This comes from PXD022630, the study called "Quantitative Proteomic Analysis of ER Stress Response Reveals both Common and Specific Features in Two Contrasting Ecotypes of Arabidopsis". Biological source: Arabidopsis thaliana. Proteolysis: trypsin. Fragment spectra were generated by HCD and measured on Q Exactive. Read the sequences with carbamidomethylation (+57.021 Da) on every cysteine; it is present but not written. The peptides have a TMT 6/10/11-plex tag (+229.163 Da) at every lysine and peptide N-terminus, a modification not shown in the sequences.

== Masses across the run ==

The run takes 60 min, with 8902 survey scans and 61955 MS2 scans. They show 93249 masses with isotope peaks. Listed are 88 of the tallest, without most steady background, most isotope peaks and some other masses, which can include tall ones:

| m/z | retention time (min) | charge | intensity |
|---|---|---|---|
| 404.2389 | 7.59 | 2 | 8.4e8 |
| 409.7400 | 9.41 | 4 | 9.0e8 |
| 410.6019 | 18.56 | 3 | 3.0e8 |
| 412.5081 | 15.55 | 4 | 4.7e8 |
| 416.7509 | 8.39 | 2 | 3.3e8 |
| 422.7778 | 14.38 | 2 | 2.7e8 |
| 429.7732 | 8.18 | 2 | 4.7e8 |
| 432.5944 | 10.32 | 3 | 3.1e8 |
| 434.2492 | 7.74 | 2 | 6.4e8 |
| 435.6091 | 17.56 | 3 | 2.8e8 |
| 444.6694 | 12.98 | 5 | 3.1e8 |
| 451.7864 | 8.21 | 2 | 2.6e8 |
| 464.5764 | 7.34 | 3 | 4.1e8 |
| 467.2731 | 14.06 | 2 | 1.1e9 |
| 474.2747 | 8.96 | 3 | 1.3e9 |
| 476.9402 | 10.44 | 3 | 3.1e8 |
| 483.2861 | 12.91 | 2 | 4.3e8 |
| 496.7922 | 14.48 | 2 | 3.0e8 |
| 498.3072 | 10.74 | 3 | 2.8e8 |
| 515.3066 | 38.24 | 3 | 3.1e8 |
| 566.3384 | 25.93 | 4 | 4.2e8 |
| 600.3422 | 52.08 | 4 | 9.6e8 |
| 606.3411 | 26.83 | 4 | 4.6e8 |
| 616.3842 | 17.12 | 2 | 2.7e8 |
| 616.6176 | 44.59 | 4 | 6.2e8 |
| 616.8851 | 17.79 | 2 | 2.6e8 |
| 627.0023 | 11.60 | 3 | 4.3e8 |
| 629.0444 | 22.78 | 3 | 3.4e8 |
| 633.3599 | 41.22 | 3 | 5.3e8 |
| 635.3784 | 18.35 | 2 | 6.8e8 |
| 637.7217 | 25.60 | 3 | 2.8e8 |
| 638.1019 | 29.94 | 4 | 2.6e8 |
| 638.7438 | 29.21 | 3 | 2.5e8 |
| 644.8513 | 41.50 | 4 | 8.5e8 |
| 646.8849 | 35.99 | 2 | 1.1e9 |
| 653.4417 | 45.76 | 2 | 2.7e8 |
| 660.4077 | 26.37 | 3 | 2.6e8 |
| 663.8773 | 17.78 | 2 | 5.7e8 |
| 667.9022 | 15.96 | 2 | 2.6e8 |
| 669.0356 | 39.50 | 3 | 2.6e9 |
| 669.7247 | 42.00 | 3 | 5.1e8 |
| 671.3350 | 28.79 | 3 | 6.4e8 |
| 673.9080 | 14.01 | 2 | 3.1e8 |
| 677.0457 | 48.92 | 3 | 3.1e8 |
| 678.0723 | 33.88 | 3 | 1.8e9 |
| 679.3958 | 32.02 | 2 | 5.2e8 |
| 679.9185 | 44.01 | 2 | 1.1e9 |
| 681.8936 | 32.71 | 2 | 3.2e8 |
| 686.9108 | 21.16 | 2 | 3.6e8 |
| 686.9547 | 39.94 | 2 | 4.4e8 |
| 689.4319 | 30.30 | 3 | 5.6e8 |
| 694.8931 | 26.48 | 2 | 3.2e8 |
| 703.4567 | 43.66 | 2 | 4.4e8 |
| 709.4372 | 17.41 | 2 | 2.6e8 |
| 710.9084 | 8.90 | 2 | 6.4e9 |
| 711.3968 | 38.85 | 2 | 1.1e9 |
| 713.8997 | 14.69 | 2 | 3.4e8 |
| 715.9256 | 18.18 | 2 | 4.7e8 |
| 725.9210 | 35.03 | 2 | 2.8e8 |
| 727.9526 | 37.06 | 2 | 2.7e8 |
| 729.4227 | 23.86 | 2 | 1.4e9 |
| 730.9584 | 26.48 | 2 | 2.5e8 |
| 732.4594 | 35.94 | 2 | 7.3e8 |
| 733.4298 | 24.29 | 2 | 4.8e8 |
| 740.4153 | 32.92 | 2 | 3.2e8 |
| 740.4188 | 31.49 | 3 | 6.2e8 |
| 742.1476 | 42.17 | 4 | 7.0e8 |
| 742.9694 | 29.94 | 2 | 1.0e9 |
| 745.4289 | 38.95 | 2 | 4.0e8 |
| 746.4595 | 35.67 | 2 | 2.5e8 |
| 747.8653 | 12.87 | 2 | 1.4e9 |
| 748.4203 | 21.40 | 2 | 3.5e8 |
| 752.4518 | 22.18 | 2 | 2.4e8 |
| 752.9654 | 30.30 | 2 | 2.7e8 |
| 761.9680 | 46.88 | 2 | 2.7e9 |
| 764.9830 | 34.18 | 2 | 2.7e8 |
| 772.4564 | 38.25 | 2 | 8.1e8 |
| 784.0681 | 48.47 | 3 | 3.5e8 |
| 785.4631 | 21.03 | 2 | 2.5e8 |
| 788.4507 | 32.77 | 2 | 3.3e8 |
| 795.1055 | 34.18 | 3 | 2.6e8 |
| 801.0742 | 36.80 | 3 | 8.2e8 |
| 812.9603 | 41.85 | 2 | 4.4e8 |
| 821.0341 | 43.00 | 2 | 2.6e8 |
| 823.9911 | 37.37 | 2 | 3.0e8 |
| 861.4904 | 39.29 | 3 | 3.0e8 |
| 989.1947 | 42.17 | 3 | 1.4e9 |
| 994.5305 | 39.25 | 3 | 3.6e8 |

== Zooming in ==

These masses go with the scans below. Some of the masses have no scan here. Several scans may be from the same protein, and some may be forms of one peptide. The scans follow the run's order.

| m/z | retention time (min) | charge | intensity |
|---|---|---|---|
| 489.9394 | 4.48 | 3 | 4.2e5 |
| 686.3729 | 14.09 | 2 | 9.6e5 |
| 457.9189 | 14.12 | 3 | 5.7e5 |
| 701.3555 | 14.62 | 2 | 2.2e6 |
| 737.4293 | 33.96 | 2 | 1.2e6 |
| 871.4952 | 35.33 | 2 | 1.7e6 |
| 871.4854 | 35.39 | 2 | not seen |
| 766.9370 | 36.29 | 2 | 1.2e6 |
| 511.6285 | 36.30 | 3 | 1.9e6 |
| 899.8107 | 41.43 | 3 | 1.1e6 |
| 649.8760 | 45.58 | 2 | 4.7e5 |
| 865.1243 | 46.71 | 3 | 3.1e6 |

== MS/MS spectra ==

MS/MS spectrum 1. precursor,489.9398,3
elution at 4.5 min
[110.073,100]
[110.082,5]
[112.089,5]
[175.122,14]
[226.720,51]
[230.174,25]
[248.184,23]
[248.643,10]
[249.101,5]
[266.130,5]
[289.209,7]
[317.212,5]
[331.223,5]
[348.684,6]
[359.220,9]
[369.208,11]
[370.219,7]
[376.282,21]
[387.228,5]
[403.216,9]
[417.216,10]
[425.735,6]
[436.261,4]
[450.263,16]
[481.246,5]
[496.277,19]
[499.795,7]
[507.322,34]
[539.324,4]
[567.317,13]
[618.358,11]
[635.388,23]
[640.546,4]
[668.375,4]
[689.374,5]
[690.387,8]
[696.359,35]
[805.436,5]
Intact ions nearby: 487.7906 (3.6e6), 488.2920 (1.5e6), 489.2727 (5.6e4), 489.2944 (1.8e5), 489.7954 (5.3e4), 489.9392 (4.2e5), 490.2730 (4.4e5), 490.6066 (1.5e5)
Peak assignments: y1+ +K at 376.28, y2+ +M at 507.32, y3+ +Q at 635.39, b1+ +E at 359.22, b2+ +H at 496.28, b2++ at 248.64, b3+ +A at 567.32, b4+ +E at 696.36, b4++ at 348.68, b5++ +H at 417.22, b6++ +Q at 481.25, y3-NH3+ at 618.36, a1+ at 331.22, a3+ at 539.32, a4+ at 668.38, int(HQ) at 266.13, imm H at 110.07, whole tag at 230.17
Matches:
#1 EHAEHQMK [0.99]

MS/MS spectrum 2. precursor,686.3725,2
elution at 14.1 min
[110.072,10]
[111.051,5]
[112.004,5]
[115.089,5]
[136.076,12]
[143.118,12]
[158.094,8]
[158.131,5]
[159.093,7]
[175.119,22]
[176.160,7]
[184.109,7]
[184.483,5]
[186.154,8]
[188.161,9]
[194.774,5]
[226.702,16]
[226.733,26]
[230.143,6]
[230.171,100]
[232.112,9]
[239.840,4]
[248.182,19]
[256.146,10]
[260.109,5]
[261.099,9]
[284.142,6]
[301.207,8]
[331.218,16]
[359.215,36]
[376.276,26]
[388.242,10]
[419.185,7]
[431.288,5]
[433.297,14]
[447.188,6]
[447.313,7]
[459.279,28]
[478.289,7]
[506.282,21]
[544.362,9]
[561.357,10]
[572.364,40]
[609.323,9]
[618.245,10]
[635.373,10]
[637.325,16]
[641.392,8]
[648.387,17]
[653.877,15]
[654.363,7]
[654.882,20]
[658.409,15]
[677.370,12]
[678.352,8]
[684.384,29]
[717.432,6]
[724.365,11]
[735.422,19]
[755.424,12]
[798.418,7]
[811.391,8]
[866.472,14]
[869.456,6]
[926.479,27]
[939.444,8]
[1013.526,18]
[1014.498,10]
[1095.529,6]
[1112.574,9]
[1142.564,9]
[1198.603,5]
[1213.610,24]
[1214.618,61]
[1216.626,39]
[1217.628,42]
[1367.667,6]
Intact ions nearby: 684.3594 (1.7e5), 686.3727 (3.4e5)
Peak assignments: y1+ +K at 376.28, y2+ +G at 433.30, y3+ +Q at 561.36, y4+ +S at 648.39, y5+ +S at 735.42, y6+ +M at 866.47, y7+ +F at 1013.53, b1+ +E at 359.22, b2+ +F at 506.28, b3+ +M at 637.33, b4+ +S at 724.37, b5+ +S at 811.39, b6+ +Q at 939.44, a1+ at 331.22, a2+ at 478.29, a3+ at 609.32, p-H2O++ at 677.37, whole tag at 230.17
Matches:
#1 EFMSSQGK [0.90]

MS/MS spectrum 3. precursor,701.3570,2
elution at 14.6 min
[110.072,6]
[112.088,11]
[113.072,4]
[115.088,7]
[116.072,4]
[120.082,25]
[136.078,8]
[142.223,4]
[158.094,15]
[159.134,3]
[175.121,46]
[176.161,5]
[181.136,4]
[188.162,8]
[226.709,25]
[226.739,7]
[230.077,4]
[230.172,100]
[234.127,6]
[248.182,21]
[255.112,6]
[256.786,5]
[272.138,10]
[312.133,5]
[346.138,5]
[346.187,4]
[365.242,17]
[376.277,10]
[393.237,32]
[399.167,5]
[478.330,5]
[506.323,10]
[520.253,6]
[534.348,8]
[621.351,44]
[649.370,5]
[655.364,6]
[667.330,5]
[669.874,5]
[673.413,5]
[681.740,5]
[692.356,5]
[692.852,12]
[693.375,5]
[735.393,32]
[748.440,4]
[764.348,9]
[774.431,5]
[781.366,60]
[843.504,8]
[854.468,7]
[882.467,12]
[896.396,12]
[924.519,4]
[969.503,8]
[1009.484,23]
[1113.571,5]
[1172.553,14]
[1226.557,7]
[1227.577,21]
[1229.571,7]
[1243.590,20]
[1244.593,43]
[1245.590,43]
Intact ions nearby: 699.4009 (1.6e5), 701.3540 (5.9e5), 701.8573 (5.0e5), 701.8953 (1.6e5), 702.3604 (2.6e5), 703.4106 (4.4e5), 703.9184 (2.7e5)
Peak assignments: y1+ +R at 175.12, y3+ +GN at 346.19, y5+ +SS at 520.25, y6+ +F at 667.33, y7+ +N at 781.37, y8+ +D at 896.40, y9+ +I at 1009.48, b1+ +Y at 393.24, b2+ +I at 506.32, b3+ +D at 621.35, b4+ +N at 735.39, b5+ +F at 882.47, b6+ +S at 969.50, b8+ +SG at 1113.57, y1-NH3+ at 158.09, y2-NH3+ at 272.14, y7-NH3+ at 764.35, a1+ at 365.24, a2+ at 478.33, a5+ at 854.47, p-H2O++ at 692.36, p-NH3++ at 692.85, int(DN) at 230.08, int(SSGN) at 346.14, imm R-NH3 at 112.09, imm F at 120.08, imm Y at 136.08, whole tag at 230.17
Matches:
#1 YIDNFSSGNR [0.99]

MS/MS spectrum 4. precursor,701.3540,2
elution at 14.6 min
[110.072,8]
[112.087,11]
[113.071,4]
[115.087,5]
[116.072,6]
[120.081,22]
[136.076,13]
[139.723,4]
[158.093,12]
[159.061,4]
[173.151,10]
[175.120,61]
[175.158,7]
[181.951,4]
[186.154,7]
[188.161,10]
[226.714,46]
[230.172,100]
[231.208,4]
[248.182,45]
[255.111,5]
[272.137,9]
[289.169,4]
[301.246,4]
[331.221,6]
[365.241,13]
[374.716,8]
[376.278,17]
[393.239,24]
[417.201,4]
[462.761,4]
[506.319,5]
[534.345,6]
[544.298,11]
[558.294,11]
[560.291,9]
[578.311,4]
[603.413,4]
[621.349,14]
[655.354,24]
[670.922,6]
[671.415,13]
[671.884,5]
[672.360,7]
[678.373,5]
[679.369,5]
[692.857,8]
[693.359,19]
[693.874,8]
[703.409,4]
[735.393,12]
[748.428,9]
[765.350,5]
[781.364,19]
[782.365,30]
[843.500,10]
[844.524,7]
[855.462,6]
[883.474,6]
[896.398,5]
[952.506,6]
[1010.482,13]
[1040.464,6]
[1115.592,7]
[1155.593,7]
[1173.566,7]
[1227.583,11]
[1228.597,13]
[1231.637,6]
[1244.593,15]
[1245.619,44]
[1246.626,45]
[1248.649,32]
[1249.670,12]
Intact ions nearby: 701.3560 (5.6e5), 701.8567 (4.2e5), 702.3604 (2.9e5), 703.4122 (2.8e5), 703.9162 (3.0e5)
Same precursor as scan 3 and at about the same time. Recurring here: that scan's b1+, b2+, b3+, b4+, y1+, y7+ and y8+.
Peak assignments: y1+ +R at 175.12, y2+ +N at 289.17, y7+ at 781.36, y8+ +D at 896.40, b1+ +Y at 393.24, b2+ +I at 506.32, b3+ +D at 621.35, b4+ +N at 735.39, b9+ at 1227.58, y1-NH3+ at 158.09, y2-NH3+ at 272.14, a1+ at 365.24, p-NH3++ at 692.86, imm R-NH3 at 112.09, imm F at 120.08, imm Y at 136.08, whole tag at 230.17, b9+ isotope at 1228.60
Matches:
#1 YIDNFSSGNR [0.90]

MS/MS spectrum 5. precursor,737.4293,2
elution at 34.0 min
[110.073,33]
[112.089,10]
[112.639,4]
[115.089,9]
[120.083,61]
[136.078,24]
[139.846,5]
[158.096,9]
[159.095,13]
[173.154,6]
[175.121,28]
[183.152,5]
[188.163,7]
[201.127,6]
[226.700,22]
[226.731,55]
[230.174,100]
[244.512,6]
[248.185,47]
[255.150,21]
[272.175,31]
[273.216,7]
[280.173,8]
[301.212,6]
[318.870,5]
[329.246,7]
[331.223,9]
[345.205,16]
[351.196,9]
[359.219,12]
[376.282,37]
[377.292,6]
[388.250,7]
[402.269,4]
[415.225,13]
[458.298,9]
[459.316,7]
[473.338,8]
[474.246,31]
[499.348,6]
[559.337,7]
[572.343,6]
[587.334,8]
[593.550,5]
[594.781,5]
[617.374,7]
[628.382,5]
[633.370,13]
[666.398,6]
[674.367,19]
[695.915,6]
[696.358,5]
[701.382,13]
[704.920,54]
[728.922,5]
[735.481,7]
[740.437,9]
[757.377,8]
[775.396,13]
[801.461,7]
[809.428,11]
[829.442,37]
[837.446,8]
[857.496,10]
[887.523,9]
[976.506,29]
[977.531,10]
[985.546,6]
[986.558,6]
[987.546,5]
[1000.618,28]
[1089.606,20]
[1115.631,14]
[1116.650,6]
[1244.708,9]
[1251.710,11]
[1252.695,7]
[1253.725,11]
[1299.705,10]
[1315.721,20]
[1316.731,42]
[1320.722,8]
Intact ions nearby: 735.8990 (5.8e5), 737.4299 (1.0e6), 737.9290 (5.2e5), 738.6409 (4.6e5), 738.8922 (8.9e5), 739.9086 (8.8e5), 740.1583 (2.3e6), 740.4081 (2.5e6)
Peak assignments: y1+ +R at 175.12, y2+ +P at 272.18, y7+ at 887.52, y8+ +L at 1000.62, y9+ +D at 1115.63, b1+ +E at 359.22, b2+ +D at 474.25, b3+ +L at 587.33, b4+ +N at 701.38, b5+ +Q at 829.44, b6+ +F at 976.51, b7+ +L at 1089.61, b9+ +IP at 1299.71, y1-NH3+ at 158.10, y2-NH3+ at 255.15, y5-NH3+ at 628.38, a1+ at 331.22, a3+ at 559.34, p-NH3++ at 728.92, imm R-NH3 at 112.09, imm F at 120.08, whole tag at 230.17, y9+ isotope at 1116.65
Matches:
#1 EDLNQFLIPR [0.99]

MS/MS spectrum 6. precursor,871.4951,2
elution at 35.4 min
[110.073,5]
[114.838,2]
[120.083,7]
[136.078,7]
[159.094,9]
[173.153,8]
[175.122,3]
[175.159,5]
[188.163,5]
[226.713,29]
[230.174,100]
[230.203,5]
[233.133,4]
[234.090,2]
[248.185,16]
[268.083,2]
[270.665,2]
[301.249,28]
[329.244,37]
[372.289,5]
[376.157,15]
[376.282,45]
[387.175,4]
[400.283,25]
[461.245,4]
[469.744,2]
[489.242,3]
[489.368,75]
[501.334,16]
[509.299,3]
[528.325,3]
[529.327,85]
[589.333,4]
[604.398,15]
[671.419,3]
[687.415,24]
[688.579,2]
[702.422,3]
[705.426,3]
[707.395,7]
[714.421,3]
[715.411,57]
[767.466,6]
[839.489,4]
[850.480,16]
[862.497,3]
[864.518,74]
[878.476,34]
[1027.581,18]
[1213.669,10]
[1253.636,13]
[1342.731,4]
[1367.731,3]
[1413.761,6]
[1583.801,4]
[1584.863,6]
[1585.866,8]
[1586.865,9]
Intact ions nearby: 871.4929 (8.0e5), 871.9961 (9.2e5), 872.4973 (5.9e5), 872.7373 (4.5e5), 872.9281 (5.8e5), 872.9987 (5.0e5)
Peak assignments: y1+ +K at 376.28, y2+ +I at 489.37, y3+ +D at 604.40, y4+ +Y at 767.47, y5+ +P at 864.52, y6+ +Y at 1027.58, y7+ +W at 1213.67, y9+ +AE at 1413.76, b1+ +V at 329.24, b2+ +A at 400.28, b3+ +E at 529.33, b4+ +W at 715.41, b5+ +Y at 878.48, b8+ +PYD at 1253.64, a1+ at 301.25, a2+ at 372.29, a3+ at 501.33, a4+ at 687.42, a5+ at 850.48, p-H2O++ at 862.50, int(PYD) at 376.16, int(AEW) at 387.18, int(PYDI) at 489.24, imm Y at 136.08, imm W at 159.09, whole tag at 230.17
Matches:
#1 VAEWYPYDIK [0.99]

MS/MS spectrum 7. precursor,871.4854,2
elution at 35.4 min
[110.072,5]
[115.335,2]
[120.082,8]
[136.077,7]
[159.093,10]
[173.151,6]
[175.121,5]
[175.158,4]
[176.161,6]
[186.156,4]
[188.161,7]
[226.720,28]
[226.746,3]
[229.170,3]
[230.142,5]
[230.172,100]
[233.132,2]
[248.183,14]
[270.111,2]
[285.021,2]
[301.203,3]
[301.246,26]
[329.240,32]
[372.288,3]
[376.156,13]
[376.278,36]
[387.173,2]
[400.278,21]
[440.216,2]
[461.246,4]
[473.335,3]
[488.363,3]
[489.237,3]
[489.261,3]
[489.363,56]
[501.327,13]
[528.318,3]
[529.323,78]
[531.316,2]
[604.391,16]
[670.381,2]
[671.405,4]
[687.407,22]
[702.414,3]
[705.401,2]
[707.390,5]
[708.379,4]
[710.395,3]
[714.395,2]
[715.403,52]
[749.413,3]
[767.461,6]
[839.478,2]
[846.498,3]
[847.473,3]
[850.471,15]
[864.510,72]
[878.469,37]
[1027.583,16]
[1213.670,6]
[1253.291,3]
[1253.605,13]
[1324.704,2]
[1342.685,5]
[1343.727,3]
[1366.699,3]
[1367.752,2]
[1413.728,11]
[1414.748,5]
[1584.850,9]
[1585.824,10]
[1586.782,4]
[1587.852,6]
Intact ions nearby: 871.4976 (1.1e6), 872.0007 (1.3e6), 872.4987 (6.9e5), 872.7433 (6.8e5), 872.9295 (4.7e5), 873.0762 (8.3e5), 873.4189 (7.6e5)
The same precursor as scan 6 and at about the same time. Shared peaks include that scan's b5+, y1+, y2+, y3+, y4+, y5+, y6+ and y7+.
Peak assignments: y1+ +K at 376.28, y2+ +I at 489.36, y3+ +D at 604.39, y4+ +Y at 767.46, y5+ +P at 864.51, y6+ +Y at 1027.58, y7+ +W at 1213.67, y8+ +E at 1342.69, y9+ +A at 1413.73, b1+ +V at 329.24, b2+ +A at 400.28, b3+ +E at 529.32, b4+ +W at 715.40, b5+ +Y at 878.47, b8+ +PYD at 1253.61, b9+ +I at 1366.70, y5-H2O+ at 846.50, y5-NH3+ at 847.47, y8-H2O+ at 1324.70, a1+ at 301.25, a2+ at 372.29, a3+ at 501.33, a4+ at 687.41, a5+ at 850.47, int(PYD) at 376.16, int(AEW) at 387.17, int(PYDI) at 489.24, imm Y at 136.08, imm W at 159.09, whole tag at 230.17, y9+ isotope at 1414.75
Matches:
#1 VAEWYPYDIK [0.90]

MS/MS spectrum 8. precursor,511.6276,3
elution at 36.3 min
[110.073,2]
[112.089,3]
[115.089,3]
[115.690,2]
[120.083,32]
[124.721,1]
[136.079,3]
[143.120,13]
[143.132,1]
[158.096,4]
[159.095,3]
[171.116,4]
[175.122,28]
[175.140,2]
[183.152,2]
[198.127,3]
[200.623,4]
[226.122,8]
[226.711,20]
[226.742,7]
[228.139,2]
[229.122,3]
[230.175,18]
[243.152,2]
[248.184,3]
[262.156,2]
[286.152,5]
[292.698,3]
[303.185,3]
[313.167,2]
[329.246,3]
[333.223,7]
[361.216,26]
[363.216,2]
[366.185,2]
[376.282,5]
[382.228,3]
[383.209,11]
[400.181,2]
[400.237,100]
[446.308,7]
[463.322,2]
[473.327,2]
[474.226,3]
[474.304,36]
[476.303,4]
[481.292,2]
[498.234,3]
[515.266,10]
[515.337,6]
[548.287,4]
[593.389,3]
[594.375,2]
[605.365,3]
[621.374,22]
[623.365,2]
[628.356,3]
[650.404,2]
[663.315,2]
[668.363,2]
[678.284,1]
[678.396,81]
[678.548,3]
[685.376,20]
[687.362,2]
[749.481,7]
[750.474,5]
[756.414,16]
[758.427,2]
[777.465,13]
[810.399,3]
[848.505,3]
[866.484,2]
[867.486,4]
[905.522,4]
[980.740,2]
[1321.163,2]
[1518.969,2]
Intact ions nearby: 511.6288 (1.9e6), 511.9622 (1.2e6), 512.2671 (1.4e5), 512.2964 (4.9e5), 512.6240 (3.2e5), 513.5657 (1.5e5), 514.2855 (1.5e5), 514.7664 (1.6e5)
Peak assignments: y1+ +R at 175.12, y2+ +Q at 303.19, y3+ +P at 400.24, y3++ at 200.62, y4+ +D at 515.27, y5+ +I at 628.36, y6+ +G at 685.38, y7+ +A at 756.41, b1+ +M at 361.22, b2+ +I at 474.30, b3+ +F at 621.37, b4+ +G at 678.40, b5+ +V at 777.47, b6+ +A at 848.51, b7+ +G at 905.52, y1-NH3+ at 158.10, y2-NH3+ at 286.15, y3-H2O+ at 382.23, y3-NH3+ at 383.21, y4-NH3+ at 498.23, a1+ at 333.22, a2+ at 446.31, a4+ at 650.40, a5+ at 749.48, int(VA-CO) at 143.12, int(VA) at 171.12, int(PQ-CO) at 198.13, int(PQ) at 226.12, int(GVA) at 228.14, int(ID) at 229.12, imm R-NH3 at 112.09, imm F at 120.08, whole tag at 230.18, a5+ isotope at 750.47
Matches:
#1 MIFGVAGIDPQR [0.99]

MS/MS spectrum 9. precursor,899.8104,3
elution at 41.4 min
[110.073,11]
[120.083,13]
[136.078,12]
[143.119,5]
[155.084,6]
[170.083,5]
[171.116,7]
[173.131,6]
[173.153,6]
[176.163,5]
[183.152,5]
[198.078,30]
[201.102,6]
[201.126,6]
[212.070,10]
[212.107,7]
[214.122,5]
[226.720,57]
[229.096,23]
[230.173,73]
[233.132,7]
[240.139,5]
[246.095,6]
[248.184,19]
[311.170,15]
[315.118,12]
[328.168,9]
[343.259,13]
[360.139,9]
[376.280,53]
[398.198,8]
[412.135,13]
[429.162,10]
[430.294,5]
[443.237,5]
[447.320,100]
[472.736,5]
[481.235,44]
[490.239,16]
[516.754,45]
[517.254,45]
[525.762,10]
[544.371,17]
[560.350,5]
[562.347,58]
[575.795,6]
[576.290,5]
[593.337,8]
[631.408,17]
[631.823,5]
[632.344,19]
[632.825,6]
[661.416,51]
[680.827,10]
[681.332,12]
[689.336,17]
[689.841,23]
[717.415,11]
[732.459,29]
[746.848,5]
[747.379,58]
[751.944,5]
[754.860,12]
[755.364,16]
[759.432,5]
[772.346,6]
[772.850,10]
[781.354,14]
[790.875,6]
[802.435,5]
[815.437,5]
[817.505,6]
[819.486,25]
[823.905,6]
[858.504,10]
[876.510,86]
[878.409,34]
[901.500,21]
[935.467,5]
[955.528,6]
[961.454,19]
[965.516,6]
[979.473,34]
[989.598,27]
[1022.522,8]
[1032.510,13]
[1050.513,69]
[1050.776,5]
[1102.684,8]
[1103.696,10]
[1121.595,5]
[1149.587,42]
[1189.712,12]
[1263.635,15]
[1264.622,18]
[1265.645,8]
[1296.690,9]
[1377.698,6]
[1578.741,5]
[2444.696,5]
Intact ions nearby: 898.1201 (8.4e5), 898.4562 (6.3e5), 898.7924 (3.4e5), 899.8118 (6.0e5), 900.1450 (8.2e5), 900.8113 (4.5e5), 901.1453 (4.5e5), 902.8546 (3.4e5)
Peak assignments: y1+ +K at 376.28, y2+ +A at 447.32, y3+ +D at 562.35, y4+ +V at 661.42, y5+ +A at 732.46, y6+ +S at 819.49, y7+ +G at 876.51, y8+ +L at 989.60, y9+ +L at 1102.68, y10+ +S at 1189.71, b1+ +L at 343.26, b2+ +S at 430.29, b4+ +SD at 632.34, b5+ +D at 747.38, b7+ +MT at 979.47, b8+ +A at 1050.51, b9+ +V at 1149.59, b10+ +N at 1263.64, y7-H2O+ at 858.50, y16-H2O++ at 901.50, b7-H2O+ at 961.45, b8-H2O+ at 1032.51, b13-NH3+ at 1578.74, a8+ at 1022.52, a9+ at 1121.60, int(AV-CO) at 143.12, int(AV) at 171.12, int(SL-CO) at 173.13, int(NN-CO) at 201.10, int(SL) at 201.13, int(VN) at 214.12, int(NN) at 229.10, int(NM) at 246.10, int(VNN) at 328.17, int(NNM) at 360.14, whole tag at 230.17, y9+ isotope at 1103.70, b10+ isotope at 1264.62, b10+ 2nd isotope at 1265.65
Matches:
#1 LSSDDMTAVNNMSLLGSAVDAK [0.99]

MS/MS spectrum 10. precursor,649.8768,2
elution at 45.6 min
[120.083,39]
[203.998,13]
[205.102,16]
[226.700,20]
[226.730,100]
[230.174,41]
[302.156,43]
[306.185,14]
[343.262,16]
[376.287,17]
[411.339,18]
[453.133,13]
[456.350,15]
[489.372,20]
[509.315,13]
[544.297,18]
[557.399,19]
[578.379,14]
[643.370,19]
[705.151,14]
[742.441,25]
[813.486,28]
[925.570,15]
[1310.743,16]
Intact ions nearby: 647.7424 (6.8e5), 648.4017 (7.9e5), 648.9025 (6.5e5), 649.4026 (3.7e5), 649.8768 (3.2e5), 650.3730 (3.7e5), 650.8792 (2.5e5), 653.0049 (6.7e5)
Peak assignments: y1+ +W at 205.10, y2+ +P at 302.16, b3+ +ANE at 544.30, b4+ +V at 643.37, b5+ +V at 742.44, b6+ +A at 813.49, whole tag at 230.17
Matches:
#1 ANEVVAALPW [0.99]

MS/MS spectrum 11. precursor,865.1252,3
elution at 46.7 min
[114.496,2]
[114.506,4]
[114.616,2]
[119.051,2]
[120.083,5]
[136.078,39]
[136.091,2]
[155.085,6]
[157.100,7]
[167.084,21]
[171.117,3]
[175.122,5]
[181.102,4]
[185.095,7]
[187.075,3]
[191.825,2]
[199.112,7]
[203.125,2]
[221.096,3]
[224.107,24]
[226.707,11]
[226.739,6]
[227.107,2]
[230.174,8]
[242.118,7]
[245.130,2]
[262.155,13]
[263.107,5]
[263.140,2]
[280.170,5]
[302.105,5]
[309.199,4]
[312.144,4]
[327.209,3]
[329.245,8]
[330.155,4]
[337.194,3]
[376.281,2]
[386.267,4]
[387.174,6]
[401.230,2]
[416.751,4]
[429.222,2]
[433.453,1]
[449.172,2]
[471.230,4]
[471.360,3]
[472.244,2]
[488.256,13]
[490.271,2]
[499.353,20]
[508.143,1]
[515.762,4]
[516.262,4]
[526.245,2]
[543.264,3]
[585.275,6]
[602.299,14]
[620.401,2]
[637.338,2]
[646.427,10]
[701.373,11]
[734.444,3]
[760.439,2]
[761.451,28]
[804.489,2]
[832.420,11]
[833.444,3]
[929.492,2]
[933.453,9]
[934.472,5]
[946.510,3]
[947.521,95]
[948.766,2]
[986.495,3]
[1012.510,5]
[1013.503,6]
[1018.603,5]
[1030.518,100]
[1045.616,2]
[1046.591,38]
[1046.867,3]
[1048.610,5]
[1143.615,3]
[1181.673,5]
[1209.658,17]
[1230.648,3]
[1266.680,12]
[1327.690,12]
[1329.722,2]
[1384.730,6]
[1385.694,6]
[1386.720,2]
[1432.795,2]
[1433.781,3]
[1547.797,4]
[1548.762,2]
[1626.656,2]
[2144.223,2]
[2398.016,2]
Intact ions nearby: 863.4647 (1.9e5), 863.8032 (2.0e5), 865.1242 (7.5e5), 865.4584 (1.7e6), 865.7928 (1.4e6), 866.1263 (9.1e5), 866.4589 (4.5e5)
Peak assignments: y1+ +R at 175.12, y2+ +S at 262.16, y4+ +PE at 488.26, y5+ +N at 602.30, y6+ +V at 701.37, y7+ +M at 832.42, y8+ +T at 933.45, y9+ +P at 1030.52, y9++ at 515.76, y10+ +L at 1143.62, y11+ +S at 1230.65, y12+ +P at 1327.69, y13+ +G at 1384.73, y14+ +Y at 1547.80, b1+ +V at 329.25, b2+ +G at 386.27, b3+ +I at 499.35, b4+ +F at 646.43, b5+ +D at 761.45, b7+ +AD at 947.52, b8+ +V at 1046.59, b9+ +Y at 1209.66, b10+ +G at 1266.68, y2-NH3+ at 245.13, y4-NH3+ at 471.23, y5-NH3+ at 585.28, y9-H2O+ at 1012.51, y9-NH3+ at 1013.50, a3+ at 471.36, a8+ at 1018.60, a9+ at 1181.67, int(GP) at 155.09, int(PS-CO) at 157.10, int(PS-H2O) at 167.08, int(GI) at 171.12, int(PT-H2O) at 181.10, int(PS) at 185.10, int(DA) at 187.08, int(PT) at 199.11, int(YG) at 221.10, int(GPS-H2O) at 224.11, int(PE) at 227.11, int(GPS) at 242.12, int(FD) at 263.11, int(VY) at 263.14, int(DAD) at 302.11, int(PTM-H2O) at 312.14, int(PTM) at 330.16, int(PTMV) at 429.22, int(FDAD) at 449.17, int(PTMVN) at 543.26, imm F at 120.08, imm Y at 136.08, whole tag at 230.17, y9++ isotope at 516.26
Matches:
#1 VGIFDADVYGPSLPTMVNPESR [0.99]

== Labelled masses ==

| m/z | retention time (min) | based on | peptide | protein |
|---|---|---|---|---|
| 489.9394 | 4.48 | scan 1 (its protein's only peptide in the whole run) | EHAEHQMK | At1g21930 (Q84VW7) (rests on one peptide) |
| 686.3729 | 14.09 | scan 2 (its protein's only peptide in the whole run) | EFMSSQGK | T8E3.6 (rests on one peptide) |
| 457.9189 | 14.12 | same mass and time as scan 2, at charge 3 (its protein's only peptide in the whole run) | EFMSSQGK | T8E3.6 (rests on one peptide) |
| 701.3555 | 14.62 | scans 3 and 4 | YIDNFSSGNR | hypothetical protein (A0A7G2DS91) (or a close relative) |
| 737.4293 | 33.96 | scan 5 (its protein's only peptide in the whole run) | EDLNQFLIPR | At1g22970/F19G10_8 (O23126) (rests on one peptide) |
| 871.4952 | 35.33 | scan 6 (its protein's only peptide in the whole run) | VAEWYPYDIK | Small ribosomal subunit protein mS33 (A0A5S9YBM0) (rests on one peptide) |
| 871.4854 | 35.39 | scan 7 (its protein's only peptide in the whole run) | VAEWYPYDIK | Small ribosomal subunit protein mS33 (A0A5S9YBM0) (rests on one peptide) |
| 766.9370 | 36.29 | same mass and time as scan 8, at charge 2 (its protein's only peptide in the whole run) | MIFGVAGIDPQR | ABCI20 (rests on one peptide) |
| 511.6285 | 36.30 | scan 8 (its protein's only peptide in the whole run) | MIFGVAGIDPQR | ABCI20 (rests on one peptide) |
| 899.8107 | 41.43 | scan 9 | LSSDDMTAVNNMSLLGSAVDAK | hypothetical protein (A0A7G2DS91) |
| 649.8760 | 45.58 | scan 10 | ANEVVAALPW | HCF101 |
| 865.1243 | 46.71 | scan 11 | VGIFDADVYGPSLPTMVNPESR | HCF101 |

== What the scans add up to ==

- Scans 3, 4 and 9: 2 peptides of hypothetical protein (AT9943_LOCUS1053, A0A7G2DS91). These scans cover residues 1058-1067 and 1737-1758 of its 1931 residues. 1 of the peptides could also come from a close relative.
- Scans 10 and 11: 2 peptides of Fe-S cluster assembly factor HCF101, chloroplastic (HCF101, Q6STH5). These scans cover residues 138-147 and 208-229 of its 532 residues.